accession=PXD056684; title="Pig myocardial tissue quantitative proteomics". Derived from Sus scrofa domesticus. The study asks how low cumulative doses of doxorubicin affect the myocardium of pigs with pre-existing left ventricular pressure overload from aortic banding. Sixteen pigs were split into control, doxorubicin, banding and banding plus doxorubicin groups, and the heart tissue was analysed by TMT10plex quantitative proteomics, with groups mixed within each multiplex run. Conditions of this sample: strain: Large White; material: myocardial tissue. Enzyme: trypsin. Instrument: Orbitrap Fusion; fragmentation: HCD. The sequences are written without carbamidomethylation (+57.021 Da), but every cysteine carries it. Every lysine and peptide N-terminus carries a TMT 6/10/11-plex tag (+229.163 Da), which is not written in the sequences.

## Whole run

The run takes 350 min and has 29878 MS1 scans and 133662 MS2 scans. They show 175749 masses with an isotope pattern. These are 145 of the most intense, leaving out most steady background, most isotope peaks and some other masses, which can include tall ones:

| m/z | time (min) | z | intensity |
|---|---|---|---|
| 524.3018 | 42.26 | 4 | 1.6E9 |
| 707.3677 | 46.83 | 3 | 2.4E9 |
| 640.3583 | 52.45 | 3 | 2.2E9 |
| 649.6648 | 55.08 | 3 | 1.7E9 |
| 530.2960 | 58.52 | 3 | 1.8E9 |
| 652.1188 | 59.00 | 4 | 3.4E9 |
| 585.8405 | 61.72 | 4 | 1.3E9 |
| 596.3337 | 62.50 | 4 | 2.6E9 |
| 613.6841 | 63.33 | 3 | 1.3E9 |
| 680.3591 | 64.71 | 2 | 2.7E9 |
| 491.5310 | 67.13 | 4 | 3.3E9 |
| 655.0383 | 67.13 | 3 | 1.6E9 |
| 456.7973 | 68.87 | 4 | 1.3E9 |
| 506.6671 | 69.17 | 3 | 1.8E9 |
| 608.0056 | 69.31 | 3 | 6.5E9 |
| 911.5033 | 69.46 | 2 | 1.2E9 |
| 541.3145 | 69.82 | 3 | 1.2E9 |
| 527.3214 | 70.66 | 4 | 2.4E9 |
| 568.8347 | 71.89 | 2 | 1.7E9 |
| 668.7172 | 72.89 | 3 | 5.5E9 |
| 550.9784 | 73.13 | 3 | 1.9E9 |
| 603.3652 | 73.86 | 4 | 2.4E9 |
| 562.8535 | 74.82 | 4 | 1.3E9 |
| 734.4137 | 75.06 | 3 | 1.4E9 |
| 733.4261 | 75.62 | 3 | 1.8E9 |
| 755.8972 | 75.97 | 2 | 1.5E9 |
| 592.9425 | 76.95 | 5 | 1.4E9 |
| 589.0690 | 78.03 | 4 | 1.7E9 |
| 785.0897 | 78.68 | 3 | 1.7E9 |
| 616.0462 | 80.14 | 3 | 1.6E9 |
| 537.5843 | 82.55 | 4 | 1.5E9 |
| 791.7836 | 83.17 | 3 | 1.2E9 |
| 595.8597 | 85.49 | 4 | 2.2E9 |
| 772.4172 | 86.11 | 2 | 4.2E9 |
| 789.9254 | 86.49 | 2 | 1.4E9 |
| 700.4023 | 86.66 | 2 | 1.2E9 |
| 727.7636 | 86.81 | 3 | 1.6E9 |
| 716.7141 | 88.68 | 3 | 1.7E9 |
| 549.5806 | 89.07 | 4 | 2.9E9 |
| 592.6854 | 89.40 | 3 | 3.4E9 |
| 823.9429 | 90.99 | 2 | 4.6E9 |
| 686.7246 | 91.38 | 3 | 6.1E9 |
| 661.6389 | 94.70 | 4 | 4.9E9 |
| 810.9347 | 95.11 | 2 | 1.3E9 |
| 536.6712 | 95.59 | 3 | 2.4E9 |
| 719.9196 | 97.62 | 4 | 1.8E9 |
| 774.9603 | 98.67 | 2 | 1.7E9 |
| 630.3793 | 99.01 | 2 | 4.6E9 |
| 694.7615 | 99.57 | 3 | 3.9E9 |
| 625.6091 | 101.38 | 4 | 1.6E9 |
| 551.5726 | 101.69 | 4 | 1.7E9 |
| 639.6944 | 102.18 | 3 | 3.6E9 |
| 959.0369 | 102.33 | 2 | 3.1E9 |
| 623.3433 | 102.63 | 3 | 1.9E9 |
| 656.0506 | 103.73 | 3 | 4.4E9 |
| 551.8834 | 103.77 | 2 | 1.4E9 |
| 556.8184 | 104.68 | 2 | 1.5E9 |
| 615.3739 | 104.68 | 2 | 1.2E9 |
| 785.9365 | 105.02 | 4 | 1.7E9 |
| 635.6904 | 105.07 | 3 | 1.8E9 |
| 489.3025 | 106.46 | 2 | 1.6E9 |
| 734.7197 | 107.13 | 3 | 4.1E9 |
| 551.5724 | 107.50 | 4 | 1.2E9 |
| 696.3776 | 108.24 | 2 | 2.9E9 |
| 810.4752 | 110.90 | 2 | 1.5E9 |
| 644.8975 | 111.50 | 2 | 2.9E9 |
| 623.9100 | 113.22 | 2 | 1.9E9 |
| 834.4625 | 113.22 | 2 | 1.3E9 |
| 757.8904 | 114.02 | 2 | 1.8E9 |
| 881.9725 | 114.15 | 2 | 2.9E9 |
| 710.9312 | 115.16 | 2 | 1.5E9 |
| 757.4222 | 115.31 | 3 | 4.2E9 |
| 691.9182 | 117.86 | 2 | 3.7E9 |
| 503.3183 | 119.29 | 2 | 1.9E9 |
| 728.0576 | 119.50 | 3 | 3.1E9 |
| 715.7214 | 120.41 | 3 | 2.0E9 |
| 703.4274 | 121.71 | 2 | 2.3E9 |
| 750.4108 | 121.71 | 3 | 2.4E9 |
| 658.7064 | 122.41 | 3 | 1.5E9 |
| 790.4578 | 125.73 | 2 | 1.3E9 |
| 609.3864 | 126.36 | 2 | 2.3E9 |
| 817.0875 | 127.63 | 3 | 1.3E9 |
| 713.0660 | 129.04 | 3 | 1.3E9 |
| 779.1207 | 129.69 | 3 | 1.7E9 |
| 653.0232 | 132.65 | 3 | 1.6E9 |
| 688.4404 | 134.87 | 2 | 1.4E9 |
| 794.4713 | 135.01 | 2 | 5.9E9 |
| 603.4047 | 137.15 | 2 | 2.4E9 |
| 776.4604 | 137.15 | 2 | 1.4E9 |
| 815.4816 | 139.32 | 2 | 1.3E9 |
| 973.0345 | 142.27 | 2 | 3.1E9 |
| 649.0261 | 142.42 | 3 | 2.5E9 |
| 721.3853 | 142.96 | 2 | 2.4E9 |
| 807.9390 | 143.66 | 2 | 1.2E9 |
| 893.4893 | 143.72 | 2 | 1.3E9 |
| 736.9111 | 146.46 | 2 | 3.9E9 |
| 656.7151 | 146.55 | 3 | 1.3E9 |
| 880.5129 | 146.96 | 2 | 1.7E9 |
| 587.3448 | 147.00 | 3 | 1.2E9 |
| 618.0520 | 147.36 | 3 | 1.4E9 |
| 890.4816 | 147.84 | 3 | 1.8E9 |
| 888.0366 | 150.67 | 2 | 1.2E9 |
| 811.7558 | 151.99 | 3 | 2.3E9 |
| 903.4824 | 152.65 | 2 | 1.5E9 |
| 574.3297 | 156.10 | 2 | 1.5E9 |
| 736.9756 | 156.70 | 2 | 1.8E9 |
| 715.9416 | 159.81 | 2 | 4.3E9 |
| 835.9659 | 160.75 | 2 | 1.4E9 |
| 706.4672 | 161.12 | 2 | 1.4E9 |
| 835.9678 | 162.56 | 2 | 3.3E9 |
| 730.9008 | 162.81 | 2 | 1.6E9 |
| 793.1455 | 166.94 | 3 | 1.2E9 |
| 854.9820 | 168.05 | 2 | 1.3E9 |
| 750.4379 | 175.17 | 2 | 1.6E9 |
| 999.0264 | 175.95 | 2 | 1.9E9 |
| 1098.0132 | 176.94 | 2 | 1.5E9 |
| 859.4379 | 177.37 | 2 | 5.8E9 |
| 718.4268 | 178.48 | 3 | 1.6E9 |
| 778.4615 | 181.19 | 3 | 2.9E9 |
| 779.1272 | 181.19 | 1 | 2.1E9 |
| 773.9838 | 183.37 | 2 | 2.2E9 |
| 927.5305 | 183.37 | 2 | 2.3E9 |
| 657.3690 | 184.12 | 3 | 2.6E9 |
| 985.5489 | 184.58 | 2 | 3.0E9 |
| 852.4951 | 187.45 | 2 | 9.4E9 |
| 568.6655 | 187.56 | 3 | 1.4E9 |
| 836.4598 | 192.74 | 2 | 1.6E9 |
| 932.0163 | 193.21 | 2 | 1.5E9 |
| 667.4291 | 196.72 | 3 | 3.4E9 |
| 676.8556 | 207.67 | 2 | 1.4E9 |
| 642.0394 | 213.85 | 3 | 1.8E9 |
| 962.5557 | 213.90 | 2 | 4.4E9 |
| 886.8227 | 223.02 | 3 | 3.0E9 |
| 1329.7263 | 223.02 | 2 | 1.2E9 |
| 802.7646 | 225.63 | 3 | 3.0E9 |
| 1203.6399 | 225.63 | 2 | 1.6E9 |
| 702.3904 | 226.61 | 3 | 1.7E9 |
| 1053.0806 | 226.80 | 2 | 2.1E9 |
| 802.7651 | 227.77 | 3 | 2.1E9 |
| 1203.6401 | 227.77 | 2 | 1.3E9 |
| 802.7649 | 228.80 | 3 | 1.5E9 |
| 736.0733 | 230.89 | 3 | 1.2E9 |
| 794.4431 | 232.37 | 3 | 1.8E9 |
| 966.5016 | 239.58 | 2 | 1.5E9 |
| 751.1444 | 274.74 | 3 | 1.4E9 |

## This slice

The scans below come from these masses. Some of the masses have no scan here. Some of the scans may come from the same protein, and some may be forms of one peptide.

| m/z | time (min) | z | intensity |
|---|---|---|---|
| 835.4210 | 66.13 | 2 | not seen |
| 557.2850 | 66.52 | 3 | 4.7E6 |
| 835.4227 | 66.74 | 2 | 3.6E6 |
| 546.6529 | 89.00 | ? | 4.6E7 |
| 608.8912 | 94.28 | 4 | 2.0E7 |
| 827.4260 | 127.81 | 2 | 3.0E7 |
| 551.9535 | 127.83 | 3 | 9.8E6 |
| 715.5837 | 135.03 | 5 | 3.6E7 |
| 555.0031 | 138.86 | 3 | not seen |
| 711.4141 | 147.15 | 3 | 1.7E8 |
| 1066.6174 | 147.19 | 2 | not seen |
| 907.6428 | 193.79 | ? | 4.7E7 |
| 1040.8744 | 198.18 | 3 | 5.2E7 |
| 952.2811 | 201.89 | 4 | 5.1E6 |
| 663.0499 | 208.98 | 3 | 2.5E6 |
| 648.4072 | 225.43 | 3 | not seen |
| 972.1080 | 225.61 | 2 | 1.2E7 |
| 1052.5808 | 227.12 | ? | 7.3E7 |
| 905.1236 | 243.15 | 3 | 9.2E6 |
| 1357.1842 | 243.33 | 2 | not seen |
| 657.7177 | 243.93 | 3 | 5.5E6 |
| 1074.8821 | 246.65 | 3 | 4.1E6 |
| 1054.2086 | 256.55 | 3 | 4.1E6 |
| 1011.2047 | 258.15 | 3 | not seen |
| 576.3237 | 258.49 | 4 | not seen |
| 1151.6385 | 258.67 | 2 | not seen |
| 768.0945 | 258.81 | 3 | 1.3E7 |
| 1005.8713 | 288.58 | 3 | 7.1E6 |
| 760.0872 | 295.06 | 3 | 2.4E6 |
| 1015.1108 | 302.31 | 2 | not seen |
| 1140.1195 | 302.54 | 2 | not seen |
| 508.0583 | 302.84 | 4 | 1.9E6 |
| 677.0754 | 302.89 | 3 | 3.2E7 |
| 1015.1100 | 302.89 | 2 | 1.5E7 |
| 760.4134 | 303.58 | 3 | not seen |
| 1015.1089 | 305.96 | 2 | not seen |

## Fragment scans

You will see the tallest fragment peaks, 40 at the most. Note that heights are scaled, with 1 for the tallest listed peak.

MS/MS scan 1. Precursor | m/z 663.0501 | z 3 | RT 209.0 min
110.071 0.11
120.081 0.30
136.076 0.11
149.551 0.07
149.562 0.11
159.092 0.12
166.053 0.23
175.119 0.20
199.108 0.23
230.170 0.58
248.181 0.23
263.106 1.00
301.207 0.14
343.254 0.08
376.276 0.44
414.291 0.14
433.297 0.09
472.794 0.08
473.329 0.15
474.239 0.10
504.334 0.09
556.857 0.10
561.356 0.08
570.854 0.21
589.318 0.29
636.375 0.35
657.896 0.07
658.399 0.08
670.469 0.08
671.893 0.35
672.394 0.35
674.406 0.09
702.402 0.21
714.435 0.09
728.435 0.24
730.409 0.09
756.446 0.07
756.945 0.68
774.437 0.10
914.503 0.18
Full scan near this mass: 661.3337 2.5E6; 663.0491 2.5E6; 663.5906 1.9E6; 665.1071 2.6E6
Peak annotations:
- 166.053: y1
- 263.106: y2
- 474.239: b2
- 472.794: b4++
- 570.854: b6++
- 636.375: b7++
- 671.893: b8++
- 728.435: b9++
- 756.945: b10++
- 199.108: y2-CH4SO
- 230.170: cleaved tag
- 672.394: b8++ iso1
Call: EDIKPVMALGIVPM[Oxidation]
How sure: 98%
Other candidates: none close

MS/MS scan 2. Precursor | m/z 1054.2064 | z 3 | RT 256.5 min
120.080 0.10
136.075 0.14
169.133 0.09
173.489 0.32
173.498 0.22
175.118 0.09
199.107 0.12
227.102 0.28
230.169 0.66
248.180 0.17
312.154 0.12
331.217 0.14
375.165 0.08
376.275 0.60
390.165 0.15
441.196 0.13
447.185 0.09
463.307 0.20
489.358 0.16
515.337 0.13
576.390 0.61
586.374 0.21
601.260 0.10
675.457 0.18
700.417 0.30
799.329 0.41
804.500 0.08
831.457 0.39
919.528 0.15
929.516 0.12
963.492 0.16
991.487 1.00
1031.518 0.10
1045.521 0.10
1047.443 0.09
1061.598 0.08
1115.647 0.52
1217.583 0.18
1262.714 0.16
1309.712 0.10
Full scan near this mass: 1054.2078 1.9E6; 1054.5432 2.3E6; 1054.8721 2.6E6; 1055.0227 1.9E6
Peak annotations:
- 376.275: y1
- 489.358: y2
- 576.390: y3
- 675.457: y4
- 804.500: y5
- 919.528: y6
- 1115.647: y8
- 1262.714: y9
- 515.337: b3
- 586.374: b4
- 700.417: b5
- 831.457: b6
- 991.487: b7
- 1217.583: b9
- 963.492: a7
- 199.107: int PE-CO
- 227.102: int PE
- 312.154: int PVD
- 390.165: int PEY
- 441.196: int PVDE
- 447.185: int PEYG
- 120.080: imm(F)
- 136.075: imm(Y)
- 230.169: cleaved tag
Call: ATIANMCPEYGATAAFFPVDEVSIK
How sure: 98%
Other candidates: none close

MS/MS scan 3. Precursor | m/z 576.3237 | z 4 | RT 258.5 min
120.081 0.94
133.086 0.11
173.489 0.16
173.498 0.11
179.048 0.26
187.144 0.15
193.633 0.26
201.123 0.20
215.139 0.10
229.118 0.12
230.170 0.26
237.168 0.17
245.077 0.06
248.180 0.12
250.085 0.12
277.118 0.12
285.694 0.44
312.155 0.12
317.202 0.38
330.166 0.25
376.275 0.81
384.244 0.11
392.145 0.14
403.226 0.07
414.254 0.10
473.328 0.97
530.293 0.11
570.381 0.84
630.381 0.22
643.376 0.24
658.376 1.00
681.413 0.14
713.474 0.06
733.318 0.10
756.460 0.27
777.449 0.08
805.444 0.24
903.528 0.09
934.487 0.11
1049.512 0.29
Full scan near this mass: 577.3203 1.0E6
Peak annotations:
- 376.275: y1
- 473.328: y2
- 237.168: y2++
- 570.381: y3
- 285.694: y3++
- 317.202: b1
- 414.254: b2
- 658.376: b4
- 805.444: b5
- 934.487: b6
- 1049.512: b7
- 681.413: y4-NH3
- 630.381: a4
- 777.449: a5
- 187.144: int LT-CO
- 201.123: int DL-CO
- 215.139: int LT
- 229.118: int DL
- 245.077: int ED
- 277.118: int FE
- 312.155: int DLT-H2O
- 330.166: int DLT
- 392.145: int FED
- 733.318: int PPFFED
- 120.081: imm(F)
- 230.170: cleaved tag
Call: SPPFFEDLTLDLQPPK
How sure: 99%
Other candidates: none close

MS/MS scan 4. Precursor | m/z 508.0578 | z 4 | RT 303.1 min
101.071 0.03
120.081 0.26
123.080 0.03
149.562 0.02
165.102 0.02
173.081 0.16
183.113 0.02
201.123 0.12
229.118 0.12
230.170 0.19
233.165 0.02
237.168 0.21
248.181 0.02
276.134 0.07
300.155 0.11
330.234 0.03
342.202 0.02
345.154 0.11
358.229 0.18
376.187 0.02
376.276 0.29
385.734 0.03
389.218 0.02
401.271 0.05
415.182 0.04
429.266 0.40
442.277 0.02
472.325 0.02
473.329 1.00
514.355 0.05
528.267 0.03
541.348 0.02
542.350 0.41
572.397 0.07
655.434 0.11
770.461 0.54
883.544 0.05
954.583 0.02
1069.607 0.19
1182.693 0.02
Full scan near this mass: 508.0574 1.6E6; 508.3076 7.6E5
Peak annotations:
- 376.276: y1
- 473.329: y2
- 237.168: y2++
- 572.397: y3
- 358.229: b1
- 429.266: b2
- 542.350: b3
- 655.434: b4
- 770.461: b5
- 883.544: b6
- 954.583: b7
- 1069.607: b8
- 1182.693: b9
- 330.234: a1
- 401.271: a2
- 514.355: a3
- 201.123: int LD-CO
- 229.118: int LD
- 276.134: int FQ
- 300.155: int DLA
- 342.202: int LLD
- 376.187: int DLF
- 389.218: int LFQ
- 415.182: int DLAD
- 101.071: imm(Q)
- 120.081: imm(F)
- 230.170: cleaved tag
Call: QALLDLADLFQVPK
How sure: 99%
Other candidates: none close

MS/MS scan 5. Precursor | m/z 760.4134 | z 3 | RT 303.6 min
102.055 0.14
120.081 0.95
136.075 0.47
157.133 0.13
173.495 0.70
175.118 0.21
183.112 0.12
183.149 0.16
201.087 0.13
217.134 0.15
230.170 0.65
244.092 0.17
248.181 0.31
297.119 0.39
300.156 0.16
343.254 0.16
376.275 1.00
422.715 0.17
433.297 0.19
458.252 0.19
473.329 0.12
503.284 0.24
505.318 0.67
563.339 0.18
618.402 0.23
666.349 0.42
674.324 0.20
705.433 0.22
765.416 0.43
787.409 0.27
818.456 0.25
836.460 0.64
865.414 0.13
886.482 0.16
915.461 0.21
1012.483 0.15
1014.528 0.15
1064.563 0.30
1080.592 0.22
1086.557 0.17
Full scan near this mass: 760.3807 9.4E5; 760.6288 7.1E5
Peak annotations:
- 175.118: y1
- 458.252: y3
- 674.324: y5
- 787.409: y6
- 886.482: y7
- 1086.557: y9
- 563.339: b3
- 1080.592: b8
- 818.456: b6-H2O
- 300.156: int AEV
- 102.055: imm(E)
- 120.081: imm(F)
- 136.075: imm(Y)
- 230.170: cleaved tag
Call: YLGVSSPFLAEVLSEPWR
How sure: 98%
Other candidates: none close

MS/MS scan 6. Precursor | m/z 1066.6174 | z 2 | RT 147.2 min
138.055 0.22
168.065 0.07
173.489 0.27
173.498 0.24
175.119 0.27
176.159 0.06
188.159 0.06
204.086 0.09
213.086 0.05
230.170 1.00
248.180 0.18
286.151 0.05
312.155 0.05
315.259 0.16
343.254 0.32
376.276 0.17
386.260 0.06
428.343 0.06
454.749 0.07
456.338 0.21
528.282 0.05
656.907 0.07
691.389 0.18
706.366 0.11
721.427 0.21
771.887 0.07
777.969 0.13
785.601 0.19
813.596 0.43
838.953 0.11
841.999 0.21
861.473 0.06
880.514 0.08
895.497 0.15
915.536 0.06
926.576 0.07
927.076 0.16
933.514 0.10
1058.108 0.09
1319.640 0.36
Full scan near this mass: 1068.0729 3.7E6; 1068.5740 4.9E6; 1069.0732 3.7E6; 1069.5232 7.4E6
Peak annotations:
- 175.119: y1
- 691.389: y5
- 933.514: y7
- 1319.640: y10
- 838.953: y11++
- 895.497: y12++
- 343.254: b1
- 456.338: b2
- 813.596: b3
- 656.907: b7++
- 721.427: b8++
- 777.969: b9++
- 841.999: b10++
- 915.536: b11++
- 286.151: y2-NH3
- 315.259: a1
- 428.343: a2
- 785.601: a3
- 1058.108: precursor-NH3++
- 230.170: cleaved tag
Call: LLKPCELELQFQR
How sure: 99%
Other candidates: none close

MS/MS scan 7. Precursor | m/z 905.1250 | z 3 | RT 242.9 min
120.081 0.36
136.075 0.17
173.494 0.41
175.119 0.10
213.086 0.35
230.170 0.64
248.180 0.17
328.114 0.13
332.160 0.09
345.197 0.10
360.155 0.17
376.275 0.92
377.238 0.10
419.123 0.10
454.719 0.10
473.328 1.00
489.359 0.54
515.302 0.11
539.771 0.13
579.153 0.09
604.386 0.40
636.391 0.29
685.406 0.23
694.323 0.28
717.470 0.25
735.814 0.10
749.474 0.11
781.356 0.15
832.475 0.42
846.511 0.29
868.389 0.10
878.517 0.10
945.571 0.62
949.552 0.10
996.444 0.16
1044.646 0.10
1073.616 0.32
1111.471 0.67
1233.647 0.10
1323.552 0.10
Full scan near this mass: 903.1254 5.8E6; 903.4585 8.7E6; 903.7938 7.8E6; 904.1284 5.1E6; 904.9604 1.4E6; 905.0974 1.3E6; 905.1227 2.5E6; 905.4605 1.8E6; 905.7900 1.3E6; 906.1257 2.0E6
Peak annotations:
- 376.275: y1
- 489.359: y2
- 604.386: y3
- 717.470: y4
- 846.511: y5
- 945.571: y6
- 1044.646: y7
- 345.197: b1
- 694.323: b4
- 781.356: b5
- 868.389: b6
- 996.444: b7
- 1111.471: b8
- 1323.552: b10
- 213.086: int DP
- 328.114: int DPD
- 360.155: int PDF
- 120.081: imm(F)
- 230.170: cleaved tag
Call: DFSDSSQDPDFAQVVELDLK
How sure: 99%
Other candidates: none close

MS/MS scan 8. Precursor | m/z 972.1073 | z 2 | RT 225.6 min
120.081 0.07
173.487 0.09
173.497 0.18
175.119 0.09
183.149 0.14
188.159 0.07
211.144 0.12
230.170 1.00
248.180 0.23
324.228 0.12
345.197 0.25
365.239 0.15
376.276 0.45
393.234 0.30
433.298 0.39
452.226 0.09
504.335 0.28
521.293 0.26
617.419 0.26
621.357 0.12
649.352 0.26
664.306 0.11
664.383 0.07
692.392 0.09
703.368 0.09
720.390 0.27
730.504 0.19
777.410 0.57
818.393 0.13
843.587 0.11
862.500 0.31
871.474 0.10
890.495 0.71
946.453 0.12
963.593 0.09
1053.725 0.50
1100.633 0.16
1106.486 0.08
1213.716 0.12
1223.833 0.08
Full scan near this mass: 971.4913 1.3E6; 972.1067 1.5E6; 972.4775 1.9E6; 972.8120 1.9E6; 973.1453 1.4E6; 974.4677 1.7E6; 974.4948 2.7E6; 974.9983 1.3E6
Peak annotations:
- 376.276: y1
- 433.298: y2
- 504.335: y3
- 617.419: y4
- 730.504: y5
- 843.587: y6
- 1053.725: y8
- 1223.833: y10
- 393.234: b1
- 521.293: b2
- 649.352: b3
- 720.390: b4
- 777.410: b5
- 890.495: b6
- 1100.633: b8
- 1213.716: b9
- 703.368: b4-NH3
- 365.239: a1
- 621.357: a3
- 692.392: a4
- 862.500: a6
- 963.593: precursor-NH3++
- 183.149: int LP-CO
- 211.144: int LP
- 324.228: int LPL
- 230.170: cleaved tag
Call: YQQAGLPLIILAGK
How sure: 99%
Other candidates: none close

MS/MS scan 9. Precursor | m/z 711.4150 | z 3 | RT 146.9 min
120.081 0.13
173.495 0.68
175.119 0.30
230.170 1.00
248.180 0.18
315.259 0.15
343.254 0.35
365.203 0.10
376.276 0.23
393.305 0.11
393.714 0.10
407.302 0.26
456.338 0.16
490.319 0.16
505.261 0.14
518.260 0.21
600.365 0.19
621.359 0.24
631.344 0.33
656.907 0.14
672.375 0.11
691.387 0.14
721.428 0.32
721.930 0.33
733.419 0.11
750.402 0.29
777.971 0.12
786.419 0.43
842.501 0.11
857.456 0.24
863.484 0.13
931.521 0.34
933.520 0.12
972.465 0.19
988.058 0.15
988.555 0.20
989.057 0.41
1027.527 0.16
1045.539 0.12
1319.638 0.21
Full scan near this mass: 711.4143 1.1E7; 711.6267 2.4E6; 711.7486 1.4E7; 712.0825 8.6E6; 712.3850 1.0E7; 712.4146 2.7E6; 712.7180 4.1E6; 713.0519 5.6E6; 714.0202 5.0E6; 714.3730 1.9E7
Same neutral mass as scan 6, in a different charge state and at about the same time. The peaks in common include scan 6's b2, b7++, b8++, b9++, y1, y5, y7 and y10.
Peak annotations:
- 175.119: y1
- 691.387: y5
- 933.520: y7
- 1319.638: y10
- 343.254: b1
- 456.338: b2
- 407.302: b3++
- 600.365: b6++
- 656.907: b7++
- 721.428: b8++
- 777.971: b9++
- 1045.539: y8-NH3
- 315.259: a1
- 518.260: int ELQF
- 120.081: imm(F)
- 230.170: cleaved tag
- 721.930: b8++ iso1
Call: LLKPCELELQFQR
How sure: 99%
Other candidates: none close
Likely co-fragmented peptide: LEEAGGATSVQIEMNK, 3+, precursor 712.38. Ions: y1 376.276, y2 490.319, y3 621.359, b4 672.375, y4 750.402, b6 786.419, b7 857.456, y5 863.484

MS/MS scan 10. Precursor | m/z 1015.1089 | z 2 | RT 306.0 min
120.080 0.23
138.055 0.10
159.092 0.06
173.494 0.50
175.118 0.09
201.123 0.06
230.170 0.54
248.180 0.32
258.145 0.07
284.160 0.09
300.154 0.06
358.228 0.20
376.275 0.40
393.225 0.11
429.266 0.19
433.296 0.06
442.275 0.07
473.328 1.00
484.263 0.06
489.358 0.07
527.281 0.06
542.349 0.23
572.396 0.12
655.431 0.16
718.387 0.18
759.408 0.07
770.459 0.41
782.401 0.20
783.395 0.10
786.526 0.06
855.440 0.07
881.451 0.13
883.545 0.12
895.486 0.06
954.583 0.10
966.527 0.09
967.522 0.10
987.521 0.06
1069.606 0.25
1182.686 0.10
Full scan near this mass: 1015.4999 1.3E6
Same neutral mass as scan 4, in a different charge state, but 3 min later. The peaks in common include that scan's b5, b6, b7, b8, b9, y1, y2 and y3.
Peak annotations:
- 376.275: y1
- 473.328: y2
- 572.396: y3
- 358.228: b1
- 429.266: b2
- 542.349: b3
- 655.431: b4
- 770.459: b5
- 883.545: b6
- 954.583: b7
- 1069.606: b8
- 1182.686: b9
- 300.154: int DLA
- 120.080: imm(F)
- 230.170: cleaved tag
Call: QALLDLADLFQVPK
How sure: 99%
Other candidates: none close

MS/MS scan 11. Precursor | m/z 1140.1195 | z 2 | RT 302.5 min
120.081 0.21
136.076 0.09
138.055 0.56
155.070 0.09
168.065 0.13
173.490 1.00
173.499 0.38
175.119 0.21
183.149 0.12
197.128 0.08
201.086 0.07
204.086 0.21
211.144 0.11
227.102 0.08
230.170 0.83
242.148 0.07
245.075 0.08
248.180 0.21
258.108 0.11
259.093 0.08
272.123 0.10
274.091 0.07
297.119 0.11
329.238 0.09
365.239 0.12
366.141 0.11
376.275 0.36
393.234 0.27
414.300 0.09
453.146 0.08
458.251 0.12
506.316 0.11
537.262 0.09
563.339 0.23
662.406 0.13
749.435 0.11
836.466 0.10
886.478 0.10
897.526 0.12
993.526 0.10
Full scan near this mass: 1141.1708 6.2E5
The same neutral mass as scan 5, in a different charge state. Recurring here: that scan's b3, y1, y3 and y7.
Peak annotations:
- 175.119: y1
- 458.251: y3
- 886.478: y7
- 393.234: b1
- 506.316: b2
- 563.339: b3
- 662.406: b4
- 749.435: b5
- 836.466: b6
- 365.239: a1
- 272.123: int SSP
- 120.081: imm(F)
- 136.076: imm(Y)
- 230.170: cleaved tag
Call: YLGVSSPFLAEVLSEPWR
How sure: 99%
Other candidates: none close

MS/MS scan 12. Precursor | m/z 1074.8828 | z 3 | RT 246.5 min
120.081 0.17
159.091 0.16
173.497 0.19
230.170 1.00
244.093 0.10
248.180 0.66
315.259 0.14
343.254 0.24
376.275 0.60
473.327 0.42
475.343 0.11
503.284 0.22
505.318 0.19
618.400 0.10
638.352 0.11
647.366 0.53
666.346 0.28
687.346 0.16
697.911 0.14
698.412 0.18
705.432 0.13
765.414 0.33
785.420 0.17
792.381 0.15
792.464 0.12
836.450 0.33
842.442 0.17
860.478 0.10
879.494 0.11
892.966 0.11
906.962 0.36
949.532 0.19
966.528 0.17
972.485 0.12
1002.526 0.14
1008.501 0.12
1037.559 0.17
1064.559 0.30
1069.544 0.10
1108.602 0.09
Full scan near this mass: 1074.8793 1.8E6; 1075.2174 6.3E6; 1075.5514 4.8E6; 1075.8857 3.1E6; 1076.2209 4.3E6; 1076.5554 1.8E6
Peak annotations:
- 376.275: y1
- 473.327: y2
- 860.478: y5
- 343.254: b1
- 1002.526: b7
- 315.259: a1
- 159.091: imm(W)
- 230.170: cleaved tag
Call: IETVNESWNALEAPSDTLYSWNPK
How sure: 60%
Other candidates: none close

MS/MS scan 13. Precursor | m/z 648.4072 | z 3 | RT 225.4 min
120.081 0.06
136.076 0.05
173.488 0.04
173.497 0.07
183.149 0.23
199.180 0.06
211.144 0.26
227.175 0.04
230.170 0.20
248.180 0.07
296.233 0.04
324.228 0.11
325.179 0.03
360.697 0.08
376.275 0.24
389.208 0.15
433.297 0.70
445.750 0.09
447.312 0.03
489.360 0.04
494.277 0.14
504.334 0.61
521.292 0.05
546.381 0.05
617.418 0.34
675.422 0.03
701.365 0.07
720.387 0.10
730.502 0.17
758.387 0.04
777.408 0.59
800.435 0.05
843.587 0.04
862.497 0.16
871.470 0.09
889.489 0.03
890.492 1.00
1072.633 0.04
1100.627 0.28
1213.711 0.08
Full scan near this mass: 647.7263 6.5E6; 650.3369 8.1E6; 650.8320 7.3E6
The same neutral mass as scan 8, at another charge and at about the same time. Recurring here: scan 8's b8, b9, y1, y2, y3, y4, y5 and y6.
Peak annotations:
- 376.275: y1
- 433.297: y2
- 504.334: y3
- 617.418: y4
- 730.502: y5
- 843.587: y6
- 521.292: b2
- 720.387: b4
- 777.408: b5
- 890.492: b6
- 1100.627: b8
- 1213.711: b9
- 862.497: a6
- 1072.633: a8
- 183.149: int LP-CO
- 199.180: int LI-CO
- 211.144: int LP
- 227.175: int LI
- 324.228: int LPL
- 136.076: imm(Y)
- 230.170: cleaved tag
Call: YQQAGLPLIILAGK
How sure: 99%
Other candidates: none close

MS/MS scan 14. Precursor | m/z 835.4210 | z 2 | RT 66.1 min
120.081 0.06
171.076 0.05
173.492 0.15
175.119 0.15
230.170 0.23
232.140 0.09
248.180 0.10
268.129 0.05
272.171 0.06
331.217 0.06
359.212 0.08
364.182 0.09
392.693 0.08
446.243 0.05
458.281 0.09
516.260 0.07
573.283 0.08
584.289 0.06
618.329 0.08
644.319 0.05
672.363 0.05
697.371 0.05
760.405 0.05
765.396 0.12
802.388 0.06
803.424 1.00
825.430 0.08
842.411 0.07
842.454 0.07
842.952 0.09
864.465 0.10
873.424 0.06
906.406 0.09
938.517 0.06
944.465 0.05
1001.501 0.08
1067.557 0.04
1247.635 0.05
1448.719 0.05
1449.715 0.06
Peak annotations:
- 175.119: y1
- 232.140: y2
- 359.212: b1
- 446.243: b2
- 618.329: b4
- 765.396: b5
- 864.465: b6
- 1247.635: y12-CH4SO
- 331.217: a1
- 803.424: precursor-CH4SO++
- 120.081: imm(F)
- 230.170: cleaved tag
Call: ESTAFVQAM[Oxidation]VEGR
How sure: 99%
Other candidates: none close

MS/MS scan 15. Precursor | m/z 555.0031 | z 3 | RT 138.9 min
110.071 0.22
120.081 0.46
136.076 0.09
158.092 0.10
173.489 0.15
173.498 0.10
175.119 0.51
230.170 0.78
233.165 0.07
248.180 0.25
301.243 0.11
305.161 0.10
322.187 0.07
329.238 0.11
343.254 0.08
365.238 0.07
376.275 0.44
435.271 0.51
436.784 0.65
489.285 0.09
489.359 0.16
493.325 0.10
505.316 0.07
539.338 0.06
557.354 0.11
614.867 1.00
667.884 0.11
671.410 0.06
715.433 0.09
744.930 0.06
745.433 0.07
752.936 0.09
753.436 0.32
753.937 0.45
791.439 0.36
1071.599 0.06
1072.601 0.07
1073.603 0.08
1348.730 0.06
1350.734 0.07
Peak annotations:
- 175.119: y1
- 322.187: y2
- 435.271: y3
- 791.439: y6
- 667.884: y9++
- 329.238: b1
- 436.784: b4++
- 493.325: b5++
- 557.354: b6++
- 614.867: b7++
- 671.410: b8++
- 158.092: y1-NH3
- 305.161: y2-NH3
- 301.243: a1
- 120.081: imm(F)
- 230.170: cleaved tag
Call: VKADLQDLFR
How sure: 99%
Other candidates: none close

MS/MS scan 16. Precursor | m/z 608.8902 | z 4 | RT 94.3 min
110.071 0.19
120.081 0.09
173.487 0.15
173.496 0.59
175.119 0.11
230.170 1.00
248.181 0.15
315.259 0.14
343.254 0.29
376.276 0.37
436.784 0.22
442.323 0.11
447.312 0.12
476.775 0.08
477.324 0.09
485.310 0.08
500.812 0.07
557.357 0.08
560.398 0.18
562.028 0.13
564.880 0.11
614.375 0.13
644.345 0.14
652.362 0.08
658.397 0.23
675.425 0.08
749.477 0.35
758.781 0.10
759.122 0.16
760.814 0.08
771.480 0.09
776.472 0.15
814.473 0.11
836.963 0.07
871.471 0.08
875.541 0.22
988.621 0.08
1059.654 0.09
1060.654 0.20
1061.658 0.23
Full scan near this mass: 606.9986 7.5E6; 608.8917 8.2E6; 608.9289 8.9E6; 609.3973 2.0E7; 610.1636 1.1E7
Peak annotations:
- 376.276: y1
- 749.477: y4
- 436.784: b4++
- 500.812: b6++
- 557.357: b7++
- 614.375: b8++
- 562.028: b10+++
- 230.170: cleaved tag
Call: KAVDAGLNVKPYIK
How sure: 90%
Other candidates: none close
Likely co-fragmented peptide: IVTDLAK, 2+, precursor 609.40. Ions: b2 442.323, y2 447.312, y3 560.398, b4 658.397, y4 675.425, b5 771.480, y5 776.472, y6 875.541

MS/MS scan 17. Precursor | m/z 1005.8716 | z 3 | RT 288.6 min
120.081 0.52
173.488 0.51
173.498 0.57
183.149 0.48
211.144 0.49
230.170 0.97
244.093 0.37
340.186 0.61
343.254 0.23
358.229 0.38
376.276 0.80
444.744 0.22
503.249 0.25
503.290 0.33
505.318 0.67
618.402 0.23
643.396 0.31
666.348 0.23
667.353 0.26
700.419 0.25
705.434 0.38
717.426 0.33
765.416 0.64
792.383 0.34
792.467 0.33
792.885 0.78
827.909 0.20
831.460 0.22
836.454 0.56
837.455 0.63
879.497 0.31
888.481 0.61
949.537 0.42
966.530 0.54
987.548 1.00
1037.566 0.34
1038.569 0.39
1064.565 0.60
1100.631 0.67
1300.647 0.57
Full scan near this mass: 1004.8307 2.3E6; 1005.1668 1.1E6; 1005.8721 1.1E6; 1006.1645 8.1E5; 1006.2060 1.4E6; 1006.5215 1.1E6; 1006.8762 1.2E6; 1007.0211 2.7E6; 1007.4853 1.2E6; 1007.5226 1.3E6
Peak annotations:
- 503.290: y5
- 717.426: y7
- 1300.647: y13
- 1064.565: y20++
- 643.396: b4
- 700.419: b5
- 831.460: b6
- 888.481: b7
- 987.548: b8
- 1100.631: b9
- 340.186: int PLE
- 503.249: int PLEY
- 230.170: cleaved tag
Call: SNLVGMGVIPLEYLPGENADTLGLTGR
How sure: 90%
Other candidates: none close

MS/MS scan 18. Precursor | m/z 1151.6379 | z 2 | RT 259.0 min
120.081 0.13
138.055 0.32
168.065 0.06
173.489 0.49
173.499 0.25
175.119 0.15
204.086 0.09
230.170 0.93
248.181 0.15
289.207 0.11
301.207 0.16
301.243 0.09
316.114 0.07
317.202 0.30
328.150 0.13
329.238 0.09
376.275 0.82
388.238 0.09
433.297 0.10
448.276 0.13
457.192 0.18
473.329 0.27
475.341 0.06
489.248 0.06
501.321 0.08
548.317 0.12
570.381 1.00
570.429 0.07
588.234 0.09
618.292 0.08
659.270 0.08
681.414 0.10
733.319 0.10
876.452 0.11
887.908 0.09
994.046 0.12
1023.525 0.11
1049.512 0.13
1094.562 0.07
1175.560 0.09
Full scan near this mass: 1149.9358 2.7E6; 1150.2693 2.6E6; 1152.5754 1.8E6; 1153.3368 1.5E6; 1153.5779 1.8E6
Same neutral mass as scan 3, at another charge. Shared peaks include that scan's b1, b7, y1, y2 and y3.
Peak annotations:
- 376.275: y1
- 473.329: y2
- 570.381: y3
- 317.202: b1
- 1049.512: b7
- 681.414: y4-NH3
- 289.207: a1
- 489.248: int PPFF
- 618.292: int PPFFE
- 733.319: int PPFFED
- 120.081: imm(F)
- 230.170: cleaved tag
Call: SPPFFEDLTLDLQPPK
How sure: 90%
Other candidates: none close

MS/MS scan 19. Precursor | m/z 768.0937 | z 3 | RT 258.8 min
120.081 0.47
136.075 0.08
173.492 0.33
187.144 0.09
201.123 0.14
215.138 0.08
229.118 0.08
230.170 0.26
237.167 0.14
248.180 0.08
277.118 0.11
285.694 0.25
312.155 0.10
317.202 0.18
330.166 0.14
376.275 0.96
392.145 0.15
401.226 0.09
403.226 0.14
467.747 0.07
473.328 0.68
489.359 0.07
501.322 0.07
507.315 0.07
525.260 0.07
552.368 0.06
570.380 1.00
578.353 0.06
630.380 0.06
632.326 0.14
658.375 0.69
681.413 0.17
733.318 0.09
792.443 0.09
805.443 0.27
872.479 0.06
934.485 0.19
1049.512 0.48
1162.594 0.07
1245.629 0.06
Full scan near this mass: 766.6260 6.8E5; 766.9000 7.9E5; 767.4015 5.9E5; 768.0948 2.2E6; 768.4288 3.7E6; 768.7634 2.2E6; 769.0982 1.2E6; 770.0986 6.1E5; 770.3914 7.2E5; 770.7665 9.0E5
Same neutral mass as scan 18, at another charge and at about the same time. The peaks in common include scan 18's b1, b7, y1, y2 and y3.
Peak annotations:
- 376.275: y1
- 473.328: y2
- 237.167: y2++
- 570.380: y3
- 285.694: y3++
- 317.202: b1
- 658.375: b4
- 805.443: b5
- 934.485: b6
- 1049.512: b7
- 1162.594: b8
- 552.368: y3-H2O
- 681.413: y4-NH3
- 1245.629: b9-H2O
- 630.380: a4
- 187.144: int LT-CO
- 201.123: int DL-CO
- 215.138: int LT
- 229.118: int DL
- 277.118: int FE
- 312.155: int DLT-H2O
- 330.166: int DLT
- 392.145: int FED
- 733.318: int PPFFED
- 120.081: imm(F)
- 230.170: cleaved tag
Call: SPPFFEDLTLDLQPPK
How sure: 99%
Other candidates: none close

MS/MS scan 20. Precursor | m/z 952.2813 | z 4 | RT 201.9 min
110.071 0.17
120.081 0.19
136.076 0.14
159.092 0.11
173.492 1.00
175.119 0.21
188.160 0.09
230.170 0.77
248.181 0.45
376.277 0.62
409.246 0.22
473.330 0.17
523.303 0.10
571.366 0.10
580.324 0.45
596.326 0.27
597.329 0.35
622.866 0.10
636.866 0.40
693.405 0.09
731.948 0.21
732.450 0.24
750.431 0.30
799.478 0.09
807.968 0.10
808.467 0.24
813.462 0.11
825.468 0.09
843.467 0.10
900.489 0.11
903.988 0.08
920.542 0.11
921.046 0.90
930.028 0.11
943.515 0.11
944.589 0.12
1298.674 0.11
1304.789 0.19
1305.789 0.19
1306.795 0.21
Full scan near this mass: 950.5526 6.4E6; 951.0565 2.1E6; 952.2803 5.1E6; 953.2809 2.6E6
Peak annotations:
- 175.119: y1
- 944.589: y6
- 409.246: b3++
- 523.303: b5++
- 580.324: b6++
- 636.866: b7++
- 693.405: b8++
- 750.431: b9++
- 843.467: b10++
- 900.489: b11++
- 799.478: b3-H2O
- 110.071: imm(H)
- 120.081: imm(F)
- 159.092: imm(W)
- 230.170: cleaved tag
Call: KDDVENILNWNVLQHENIEVPFKPAR with an M+1 precursor
How sure: 90%
Other candidates: none close

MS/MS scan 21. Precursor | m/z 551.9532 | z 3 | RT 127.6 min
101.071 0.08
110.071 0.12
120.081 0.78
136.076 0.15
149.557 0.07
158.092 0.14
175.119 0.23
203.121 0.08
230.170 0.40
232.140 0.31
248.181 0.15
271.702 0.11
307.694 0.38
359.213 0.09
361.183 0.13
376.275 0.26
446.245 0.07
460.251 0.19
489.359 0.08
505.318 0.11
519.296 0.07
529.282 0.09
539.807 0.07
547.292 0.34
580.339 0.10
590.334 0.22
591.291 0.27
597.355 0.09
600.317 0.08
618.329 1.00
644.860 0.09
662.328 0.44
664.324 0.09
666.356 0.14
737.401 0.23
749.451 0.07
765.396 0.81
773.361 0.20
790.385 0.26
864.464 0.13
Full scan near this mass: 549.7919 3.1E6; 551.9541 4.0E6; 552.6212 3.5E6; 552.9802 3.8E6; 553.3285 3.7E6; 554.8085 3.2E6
Compared with scan 14, this peptide measures about 15.99 Da lighter. The peaks in common include scan 14's b1, b2, b4, b5, b6, y1 and y2.
Peak annotations:
- 175.119: y1
- 232.140: y2
- 361.183: y3
- 460.251: y4
- 591.291: y5
- 662.328: y6
- 790.385: y7
- 359.213: b1
- 446.245: b2
- 547.292: b3
- 618.329: b4
- 765.396: b5
- 864.464: b6
- 158.092: y1-NH3
- 773.361: y7-NH3
- 529.282: b3-H2O
- 600.317: b4-H2O
- 519.296: a3
- 590.334: a4
- 737.401: a5
- 101.071: imm(Q)
- 120.081: imm(F)
- 230.170: cleaved tag
Call: ESTAFVQAMVEGR
How sure: 99%
Other candidates: none close

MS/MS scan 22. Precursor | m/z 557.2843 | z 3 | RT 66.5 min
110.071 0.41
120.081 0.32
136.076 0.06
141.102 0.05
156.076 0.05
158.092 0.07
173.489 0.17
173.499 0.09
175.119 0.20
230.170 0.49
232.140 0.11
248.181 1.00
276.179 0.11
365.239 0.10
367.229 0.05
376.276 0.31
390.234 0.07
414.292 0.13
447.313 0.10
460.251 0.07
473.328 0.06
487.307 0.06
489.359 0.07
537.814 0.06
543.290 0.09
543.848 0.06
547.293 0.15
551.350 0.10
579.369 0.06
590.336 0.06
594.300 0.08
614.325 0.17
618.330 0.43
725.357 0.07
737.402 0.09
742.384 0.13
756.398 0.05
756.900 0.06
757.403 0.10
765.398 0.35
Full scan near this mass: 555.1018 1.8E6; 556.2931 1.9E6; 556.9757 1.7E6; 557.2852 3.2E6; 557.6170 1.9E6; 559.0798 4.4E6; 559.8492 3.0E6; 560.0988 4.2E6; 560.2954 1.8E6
Same neutral mass as scan 14, at another charge and at about the same time. Shared peaks include that scan's b4, b5, y1 and y2.
Peak annotations:
- 175.119: y1
- 232.140: y2
- 460.251: y4
- 547.293: b3
- 618.330: b4
- 765.398: b5
- 158.092: y1-NH3
- 543.290: y5-CH4SO
- 614.325: y6-CH4SO
- 742.384: y7-CH4SO
- 590.336: a4
- 737.402: a5
- 120.081: imm(F)
- 230.170: cleaved tag
Call: ESTAFVQAM[Oxidation]VEGR
How sure: 99%
Other candidates: none close

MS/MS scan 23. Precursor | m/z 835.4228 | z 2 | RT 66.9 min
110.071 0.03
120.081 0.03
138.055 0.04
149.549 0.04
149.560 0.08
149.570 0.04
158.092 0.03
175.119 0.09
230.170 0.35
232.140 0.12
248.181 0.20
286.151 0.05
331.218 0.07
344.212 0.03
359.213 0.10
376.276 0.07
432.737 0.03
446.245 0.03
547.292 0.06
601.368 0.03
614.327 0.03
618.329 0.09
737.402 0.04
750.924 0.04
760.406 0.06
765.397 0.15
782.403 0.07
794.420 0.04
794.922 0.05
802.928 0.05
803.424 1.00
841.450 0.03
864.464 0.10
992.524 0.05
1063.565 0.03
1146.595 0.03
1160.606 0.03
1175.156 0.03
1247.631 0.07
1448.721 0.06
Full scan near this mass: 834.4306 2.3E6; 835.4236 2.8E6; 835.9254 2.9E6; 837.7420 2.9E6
The same neutral mass as scan 22, in a different charge state and at about the same time. Recurring here: scan 22's b3, b4, b5, y1 and y2.
Peak annotations:
- 175.119: y1
- 232.140: y2
- 359.213: b1
- 446.245: b2
- 547.292: b3
- 618.329: b4
- 765.397: b5
- 864.464: b6
- 992.524: b7
- 1063.565: b8
- 158.092: y1-NH3
- 614.327: y6-CH4SO
- 841.450: y8-CH4SO
- 1160.606: y11-CH4SO
- 1247.631: y12-CH4SO
- 1146.595: b9-CH4SO
- 331.218: a1
- 737.402: a5
- 803.424: precursor-CH4SO++
- 120.081: imm(F)
- 230.170: cleaved tag
Call: ESTAFVQAM[Oxidation]VEGR
How sure: 99%
Other candidates: none close

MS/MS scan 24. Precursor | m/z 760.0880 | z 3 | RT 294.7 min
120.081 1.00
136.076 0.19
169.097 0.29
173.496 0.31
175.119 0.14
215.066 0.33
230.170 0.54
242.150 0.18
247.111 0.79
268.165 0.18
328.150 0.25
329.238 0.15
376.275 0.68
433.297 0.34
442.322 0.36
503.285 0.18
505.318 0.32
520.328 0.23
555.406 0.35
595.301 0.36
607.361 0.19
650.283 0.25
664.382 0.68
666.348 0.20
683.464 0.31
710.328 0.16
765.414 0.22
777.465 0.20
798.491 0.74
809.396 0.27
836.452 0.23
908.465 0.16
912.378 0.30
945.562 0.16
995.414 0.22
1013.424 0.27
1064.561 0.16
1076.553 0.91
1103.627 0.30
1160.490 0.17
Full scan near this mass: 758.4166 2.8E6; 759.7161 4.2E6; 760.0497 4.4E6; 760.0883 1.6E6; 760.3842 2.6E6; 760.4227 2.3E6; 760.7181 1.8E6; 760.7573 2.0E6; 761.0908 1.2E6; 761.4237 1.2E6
Peak annotations:
- 175.119: y1
- 595.301: y5
- 710.328: y6
- 809.396: y7
- 908.465: y8
- 1076.553: y10
- 329.238: b1
- 442.322: b2
- 555.406: b3
- 683.464: b4
- 798.491: b5
- 945.562: b6
- 1103.627: b8
- 169.097: int PA
- 242.150: int LQ
- 268.165: int VPA
- 120.081: imm(F)
- 230.170: cleaved tag
Call: VILQDFTGVPAVVDFAAMR
How sure: 99%
Other candidates: none close

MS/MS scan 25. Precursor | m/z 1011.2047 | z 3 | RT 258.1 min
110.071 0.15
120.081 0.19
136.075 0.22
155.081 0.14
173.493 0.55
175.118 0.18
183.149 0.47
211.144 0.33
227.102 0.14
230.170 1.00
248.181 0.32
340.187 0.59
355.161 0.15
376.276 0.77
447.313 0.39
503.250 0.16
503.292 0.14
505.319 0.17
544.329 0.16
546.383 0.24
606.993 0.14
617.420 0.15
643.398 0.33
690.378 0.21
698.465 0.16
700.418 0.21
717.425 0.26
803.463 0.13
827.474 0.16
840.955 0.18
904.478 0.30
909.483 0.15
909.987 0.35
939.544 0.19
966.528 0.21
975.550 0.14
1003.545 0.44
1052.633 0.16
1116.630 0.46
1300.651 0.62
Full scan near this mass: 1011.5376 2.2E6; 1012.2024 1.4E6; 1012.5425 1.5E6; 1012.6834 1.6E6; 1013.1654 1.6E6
Against scan 17, this peptide measures about 16.00 Da heavier. Recurring here: that scan's b4, b5, y5, y7 and y13. Moved by the same mass: that scan's b7 to 904.478, b8 to 1003.545, b9 to 1116.630.
Peak annotations:
- 175.118: y1
- 503.292: y5
- 717.425: y7
- 1300.651: y13
- 544.329: b3
- 643.398: b4
- 700.418: b5
- 904.478: b7
- 1003.545: b8
- 1116.630: b9
- 939.544: b8-CH4SO
- 1052.633: b9-CH4SO
- 975.550: a8
- 340.187: int PLE
- 503.250: int PLEY
- 136.075: imm(Y)
- 230.170: cleaved tag
Call: SNLVGM[Oxidation]GVIPLEYLPGENADTLGLTGR
How sure: 90%
Other candidates: none close

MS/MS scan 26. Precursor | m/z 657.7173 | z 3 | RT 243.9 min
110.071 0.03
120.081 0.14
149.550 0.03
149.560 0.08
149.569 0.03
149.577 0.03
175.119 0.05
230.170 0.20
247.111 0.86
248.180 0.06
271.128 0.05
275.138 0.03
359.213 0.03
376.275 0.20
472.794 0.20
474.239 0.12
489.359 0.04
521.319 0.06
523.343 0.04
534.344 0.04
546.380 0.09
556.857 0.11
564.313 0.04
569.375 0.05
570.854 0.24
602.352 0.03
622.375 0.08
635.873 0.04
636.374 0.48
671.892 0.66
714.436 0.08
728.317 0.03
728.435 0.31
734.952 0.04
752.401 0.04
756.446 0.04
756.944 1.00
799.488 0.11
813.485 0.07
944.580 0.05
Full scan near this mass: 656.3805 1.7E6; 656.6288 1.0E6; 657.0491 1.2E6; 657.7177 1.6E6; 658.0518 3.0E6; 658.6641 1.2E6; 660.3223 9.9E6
Relative to scan 1, this peptide measures about 16.00 Da lighter. Shared peaks include scan 1's b2, b4++, b6++, b7++, b8++, b9++ and b10++. Moved by the same mass: that scan's y2 to 247.111.
Peak annotations:
- 247.111: y2
- 359.213: b1
- 474.239: b2
- 944.580: b4
- 472.794: b4++
- 521.319: b5++
- 570.854: b6++
- 636.374: b7++
- 671.892: b8++
- 728.435: b9++
- 756.944: b10++
- 813.485: b11++
- 230.170: cleaved tag
Call: EDIKPVMALGIVPM
How sure: 99%
Other candidates: none close

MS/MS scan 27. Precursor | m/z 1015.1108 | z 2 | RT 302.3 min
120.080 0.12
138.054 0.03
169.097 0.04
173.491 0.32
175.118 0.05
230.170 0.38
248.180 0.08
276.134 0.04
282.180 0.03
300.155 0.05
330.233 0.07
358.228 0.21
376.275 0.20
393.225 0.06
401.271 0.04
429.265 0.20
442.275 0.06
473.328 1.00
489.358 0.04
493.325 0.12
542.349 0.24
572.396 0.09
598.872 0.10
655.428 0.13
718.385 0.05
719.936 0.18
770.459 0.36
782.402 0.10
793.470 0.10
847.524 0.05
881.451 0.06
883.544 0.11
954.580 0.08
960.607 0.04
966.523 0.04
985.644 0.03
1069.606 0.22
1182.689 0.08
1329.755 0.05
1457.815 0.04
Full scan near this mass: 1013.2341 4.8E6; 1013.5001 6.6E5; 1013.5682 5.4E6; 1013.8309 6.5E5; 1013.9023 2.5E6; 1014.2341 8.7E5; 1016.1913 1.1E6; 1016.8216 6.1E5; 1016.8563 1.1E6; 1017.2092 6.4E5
Same precursor as scan 10, but 4 min earlier. The peaks in common include that scan's b5, b6, b7, b8, b9, y1, y2 and y3.
Peak annotations:
- 376.275: y1
- 473.328: y2
- 572.396: y3
- 847.524: y5
- 960.607: y6
- 358.228: b1
- 429.265: b2
- 542.349: b3
- 655.428: b4
- 770.459: b5
- 883.544: b6
- 954.580: b7
- 1069.606: b8
- 1182.689: b9
- 1329.755: b10
- 1457.815: b11
- 330.233: a1
- 401.271: a2
- 276.134: int FQ
- 300.155: int DLA
- 120.080: imm(F)
- 230.170: cleaved tag
Call: QALLDLADLFQVPK
How sure: 99%
Other candidates: none close

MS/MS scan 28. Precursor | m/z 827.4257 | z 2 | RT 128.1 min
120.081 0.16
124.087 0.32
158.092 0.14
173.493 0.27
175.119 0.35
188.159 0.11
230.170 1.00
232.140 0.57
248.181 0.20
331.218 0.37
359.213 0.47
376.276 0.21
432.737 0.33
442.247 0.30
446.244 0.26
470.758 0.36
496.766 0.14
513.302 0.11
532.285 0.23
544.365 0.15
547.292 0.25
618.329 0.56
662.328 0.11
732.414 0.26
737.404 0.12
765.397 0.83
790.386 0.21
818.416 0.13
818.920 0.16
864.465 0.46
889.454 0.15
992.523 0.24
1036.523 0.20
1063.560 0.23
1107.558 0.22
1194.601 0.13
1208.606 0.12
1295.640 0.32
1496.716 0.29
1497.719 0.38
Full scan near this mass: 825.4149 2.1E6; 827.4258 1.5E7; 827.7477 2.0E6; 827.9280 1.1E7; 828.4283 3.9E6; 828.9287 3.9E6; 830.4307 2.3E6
The same neutral mass as scan 21, in a different charge state and at about the same time. The peaks in common include that scan's b3, b4, b5, b6, y1, y2, y6 and y7.
Peak annotations:
- 175.119: y1
- 232.140: y2
- 662.328: y6
- 790.386: y7
- 889.454: y8
- 1036.523: y9
- 1107.558: y10
- 1208.606: y11
- 1295.640: y12
- 359.213: b1
- 446.244: b2
- 547.292: b3
- 618.329: b4
- 765.397: b5
- 864.465: b6
- 992.523: b7
- 1063.560: b8
- 1194.601: b9
- 158.092: y1-NH3
- 331.218: a1
- 737.404: a5
- 818.416: precursor-H2O++
- 818.920: precursor-NH3++
- 120.081: imm(F)
- 230.170: cleaved tag
Call: ESTAFVQAMVEGR
How sure: 99%
Other candidates: none close

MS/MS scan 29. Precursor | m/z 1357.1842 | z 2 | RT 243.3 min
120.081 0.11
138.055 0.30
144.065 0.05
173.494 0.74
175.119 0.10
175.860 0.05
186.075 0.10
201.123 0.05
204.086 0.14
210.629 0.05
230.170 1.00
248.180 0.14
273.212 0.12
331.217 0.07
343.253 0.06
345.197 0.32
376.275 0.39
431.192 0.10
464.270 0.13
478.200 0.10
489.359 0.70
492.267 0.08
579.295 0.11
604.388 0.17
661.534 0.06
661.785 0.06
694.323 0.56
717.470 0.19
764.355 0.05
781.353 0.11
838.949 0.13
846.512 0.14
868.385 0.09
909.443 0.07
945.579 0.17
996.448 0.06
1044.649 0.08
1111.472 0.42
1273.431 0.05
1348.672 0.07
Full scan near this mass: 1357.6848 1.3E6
Same neutral mass as scan 7, at another charge and at about the same time. Shared peaks include that scan's b8, y1, y2, y3, y4, y5, y6 and y7.
Peak annotations:
- 376.275: y1
- 489.359: y2
- 604.388: y3
- 717.470: y4
- 846.512: y5
- 945.579: y6
- 1044.649: y7
- 345.197: b1
- 492.267: b2
- 579.295: b3
- 694.323: b4
- 781.353: b5
- 868.385: b6
- 996.448: b7
- 1111.472: b8
- 464.270: a2
- 1348.672: precursor-NH3++
- 431.192: int PDFA
- 120.081: imm(F)
- 230.170: cleaved tag
Call: DFSDSSQDPDFAQVVELDLK
How sure: 99%
Other candidates: none close

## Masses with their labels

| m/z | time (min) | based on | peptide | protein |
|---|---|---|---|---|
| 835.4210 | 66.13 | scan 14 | ESTAFVQAM[Oxidation]VEGR | CPT1B |
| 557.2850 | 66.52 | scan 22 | ESTAFVQAM[Oxidation]VEGR | CPT1B |
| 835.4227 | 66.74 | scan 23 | ESTAFVQAM[Oxidation]VEGR | CPT1B |
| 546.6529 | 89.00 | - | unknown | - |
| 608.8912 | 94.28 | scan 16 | KAVDAGLNVKPYIK | ACO1 |
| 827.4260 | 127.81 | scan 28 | ESTAFVQAMVEGR | CPT1B |
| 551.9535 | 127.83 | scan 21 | ESTAFVQAMVEGR | CPT1B |
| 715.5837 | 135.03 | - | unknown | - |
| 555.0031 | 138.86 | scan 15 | VKADLQDLFR | CPT1B |
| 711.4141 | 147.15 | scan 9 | LLKPCELELQFQR | CPT1B |
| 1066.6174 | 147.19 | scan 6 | LLKPCELELQFQR | CPT1B |
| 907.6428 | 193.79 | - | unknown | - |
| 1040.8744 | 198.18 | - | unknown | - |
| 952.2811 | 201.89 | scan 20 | KDDVENILNWNVLQHENIEVPFKPAR with an M+1 precursor | ACO1 |
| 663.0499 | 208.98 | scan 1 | EDIKPVMALGIVPM[Oxidation] | CPT1B |
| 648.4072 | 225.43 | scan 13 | YQQAGLPLIILAGK | ACO1 |
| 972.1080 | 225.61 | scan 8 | YQQAGLPLIILAGK | ACO1 |
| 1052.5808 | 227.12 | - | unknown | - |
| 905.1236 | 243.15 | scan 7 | DFSDSSQDPDFAQVVELDLK | ACO1 |
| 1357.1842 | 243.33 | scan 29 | DFSDSSQDPDFAQVVELDLK | ACO1 |
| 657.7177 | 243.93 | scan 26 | EDIKPVMALGIVPM | CPT1B |
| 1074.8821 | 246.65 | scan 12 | IETVNESWNALEAPSDTLYSWNPK (uncertain) | ACO1, if the peptide is right |
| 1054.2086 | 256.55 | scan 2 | ATIANMCPEYGATAAFFPVDEVSIK | ACO1 |
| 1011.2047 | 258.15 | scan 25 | SNLVGM[Oxidation]GVIPLEYLPGENADTLGLTGR | ACO1 |
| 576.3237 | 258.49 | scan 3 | SPPFFEDLTLDLQPPK | ACO1 |
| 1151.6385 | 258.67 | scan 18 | SPPFFEDLTLDLQPPK | ACO1 |
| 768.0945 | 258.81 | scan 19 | SPPFFEDLTLDLQPPK | ACO1 |
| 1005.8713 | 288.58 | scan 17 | SNLVGMGVIPLEYLPGENADTLGLTGR | ACO1 |
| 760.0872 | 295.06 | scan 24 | VILQDFTGVPAVVDFAAMR | ACO1 |
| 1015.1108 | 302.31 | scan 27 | QALLDLADLFQVPK | CPT1B |
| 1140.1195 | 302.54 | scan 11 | YLGVSSPFLAEVLSEPWR | CPT1B |
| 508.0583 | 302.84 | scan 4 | QALLDLADLFQVPK | CPT1B |
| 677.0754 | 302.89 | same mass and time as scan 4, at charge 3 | QALLDLADLFQVPK | CPT1B |
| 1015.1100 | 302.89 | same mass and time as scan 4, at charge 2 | QALLDLADLFQVPK | CPT1B |
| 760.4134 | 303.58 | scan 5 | YLGVSSPFLAEVLSEPWR | CPT1B |
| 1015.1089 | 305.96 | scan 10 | QALLDLADLFQVPK | CPT1B |

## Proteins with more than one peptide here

- Scans 1, 4, 5, 6, 9, 10, 11, 14, 15, 21, 22, 23, 26, 27 and 28: 6 peptides of Carnitine O-palmitoyltransferase 1, muscle isoform (CPT1B, Q8HY46). These scans cover residues 291-304, 354-366, 611-623, 625-634, 666-683 and 756-769 of its 772 residues.
- Scans 2, 3, 7, 8, 13, 16, 17, 18, 19, 20, 24, 25 and 29: 8 peptides of Cytoplasmic aconitate hydratase (ACO1, A0A0B8RTY4). These scans cover residues 57-101, 294-318, 345-364, 455-468, 645-660, 759-772 and 806-832 of its 889 residues. Scan 12 may belong here too.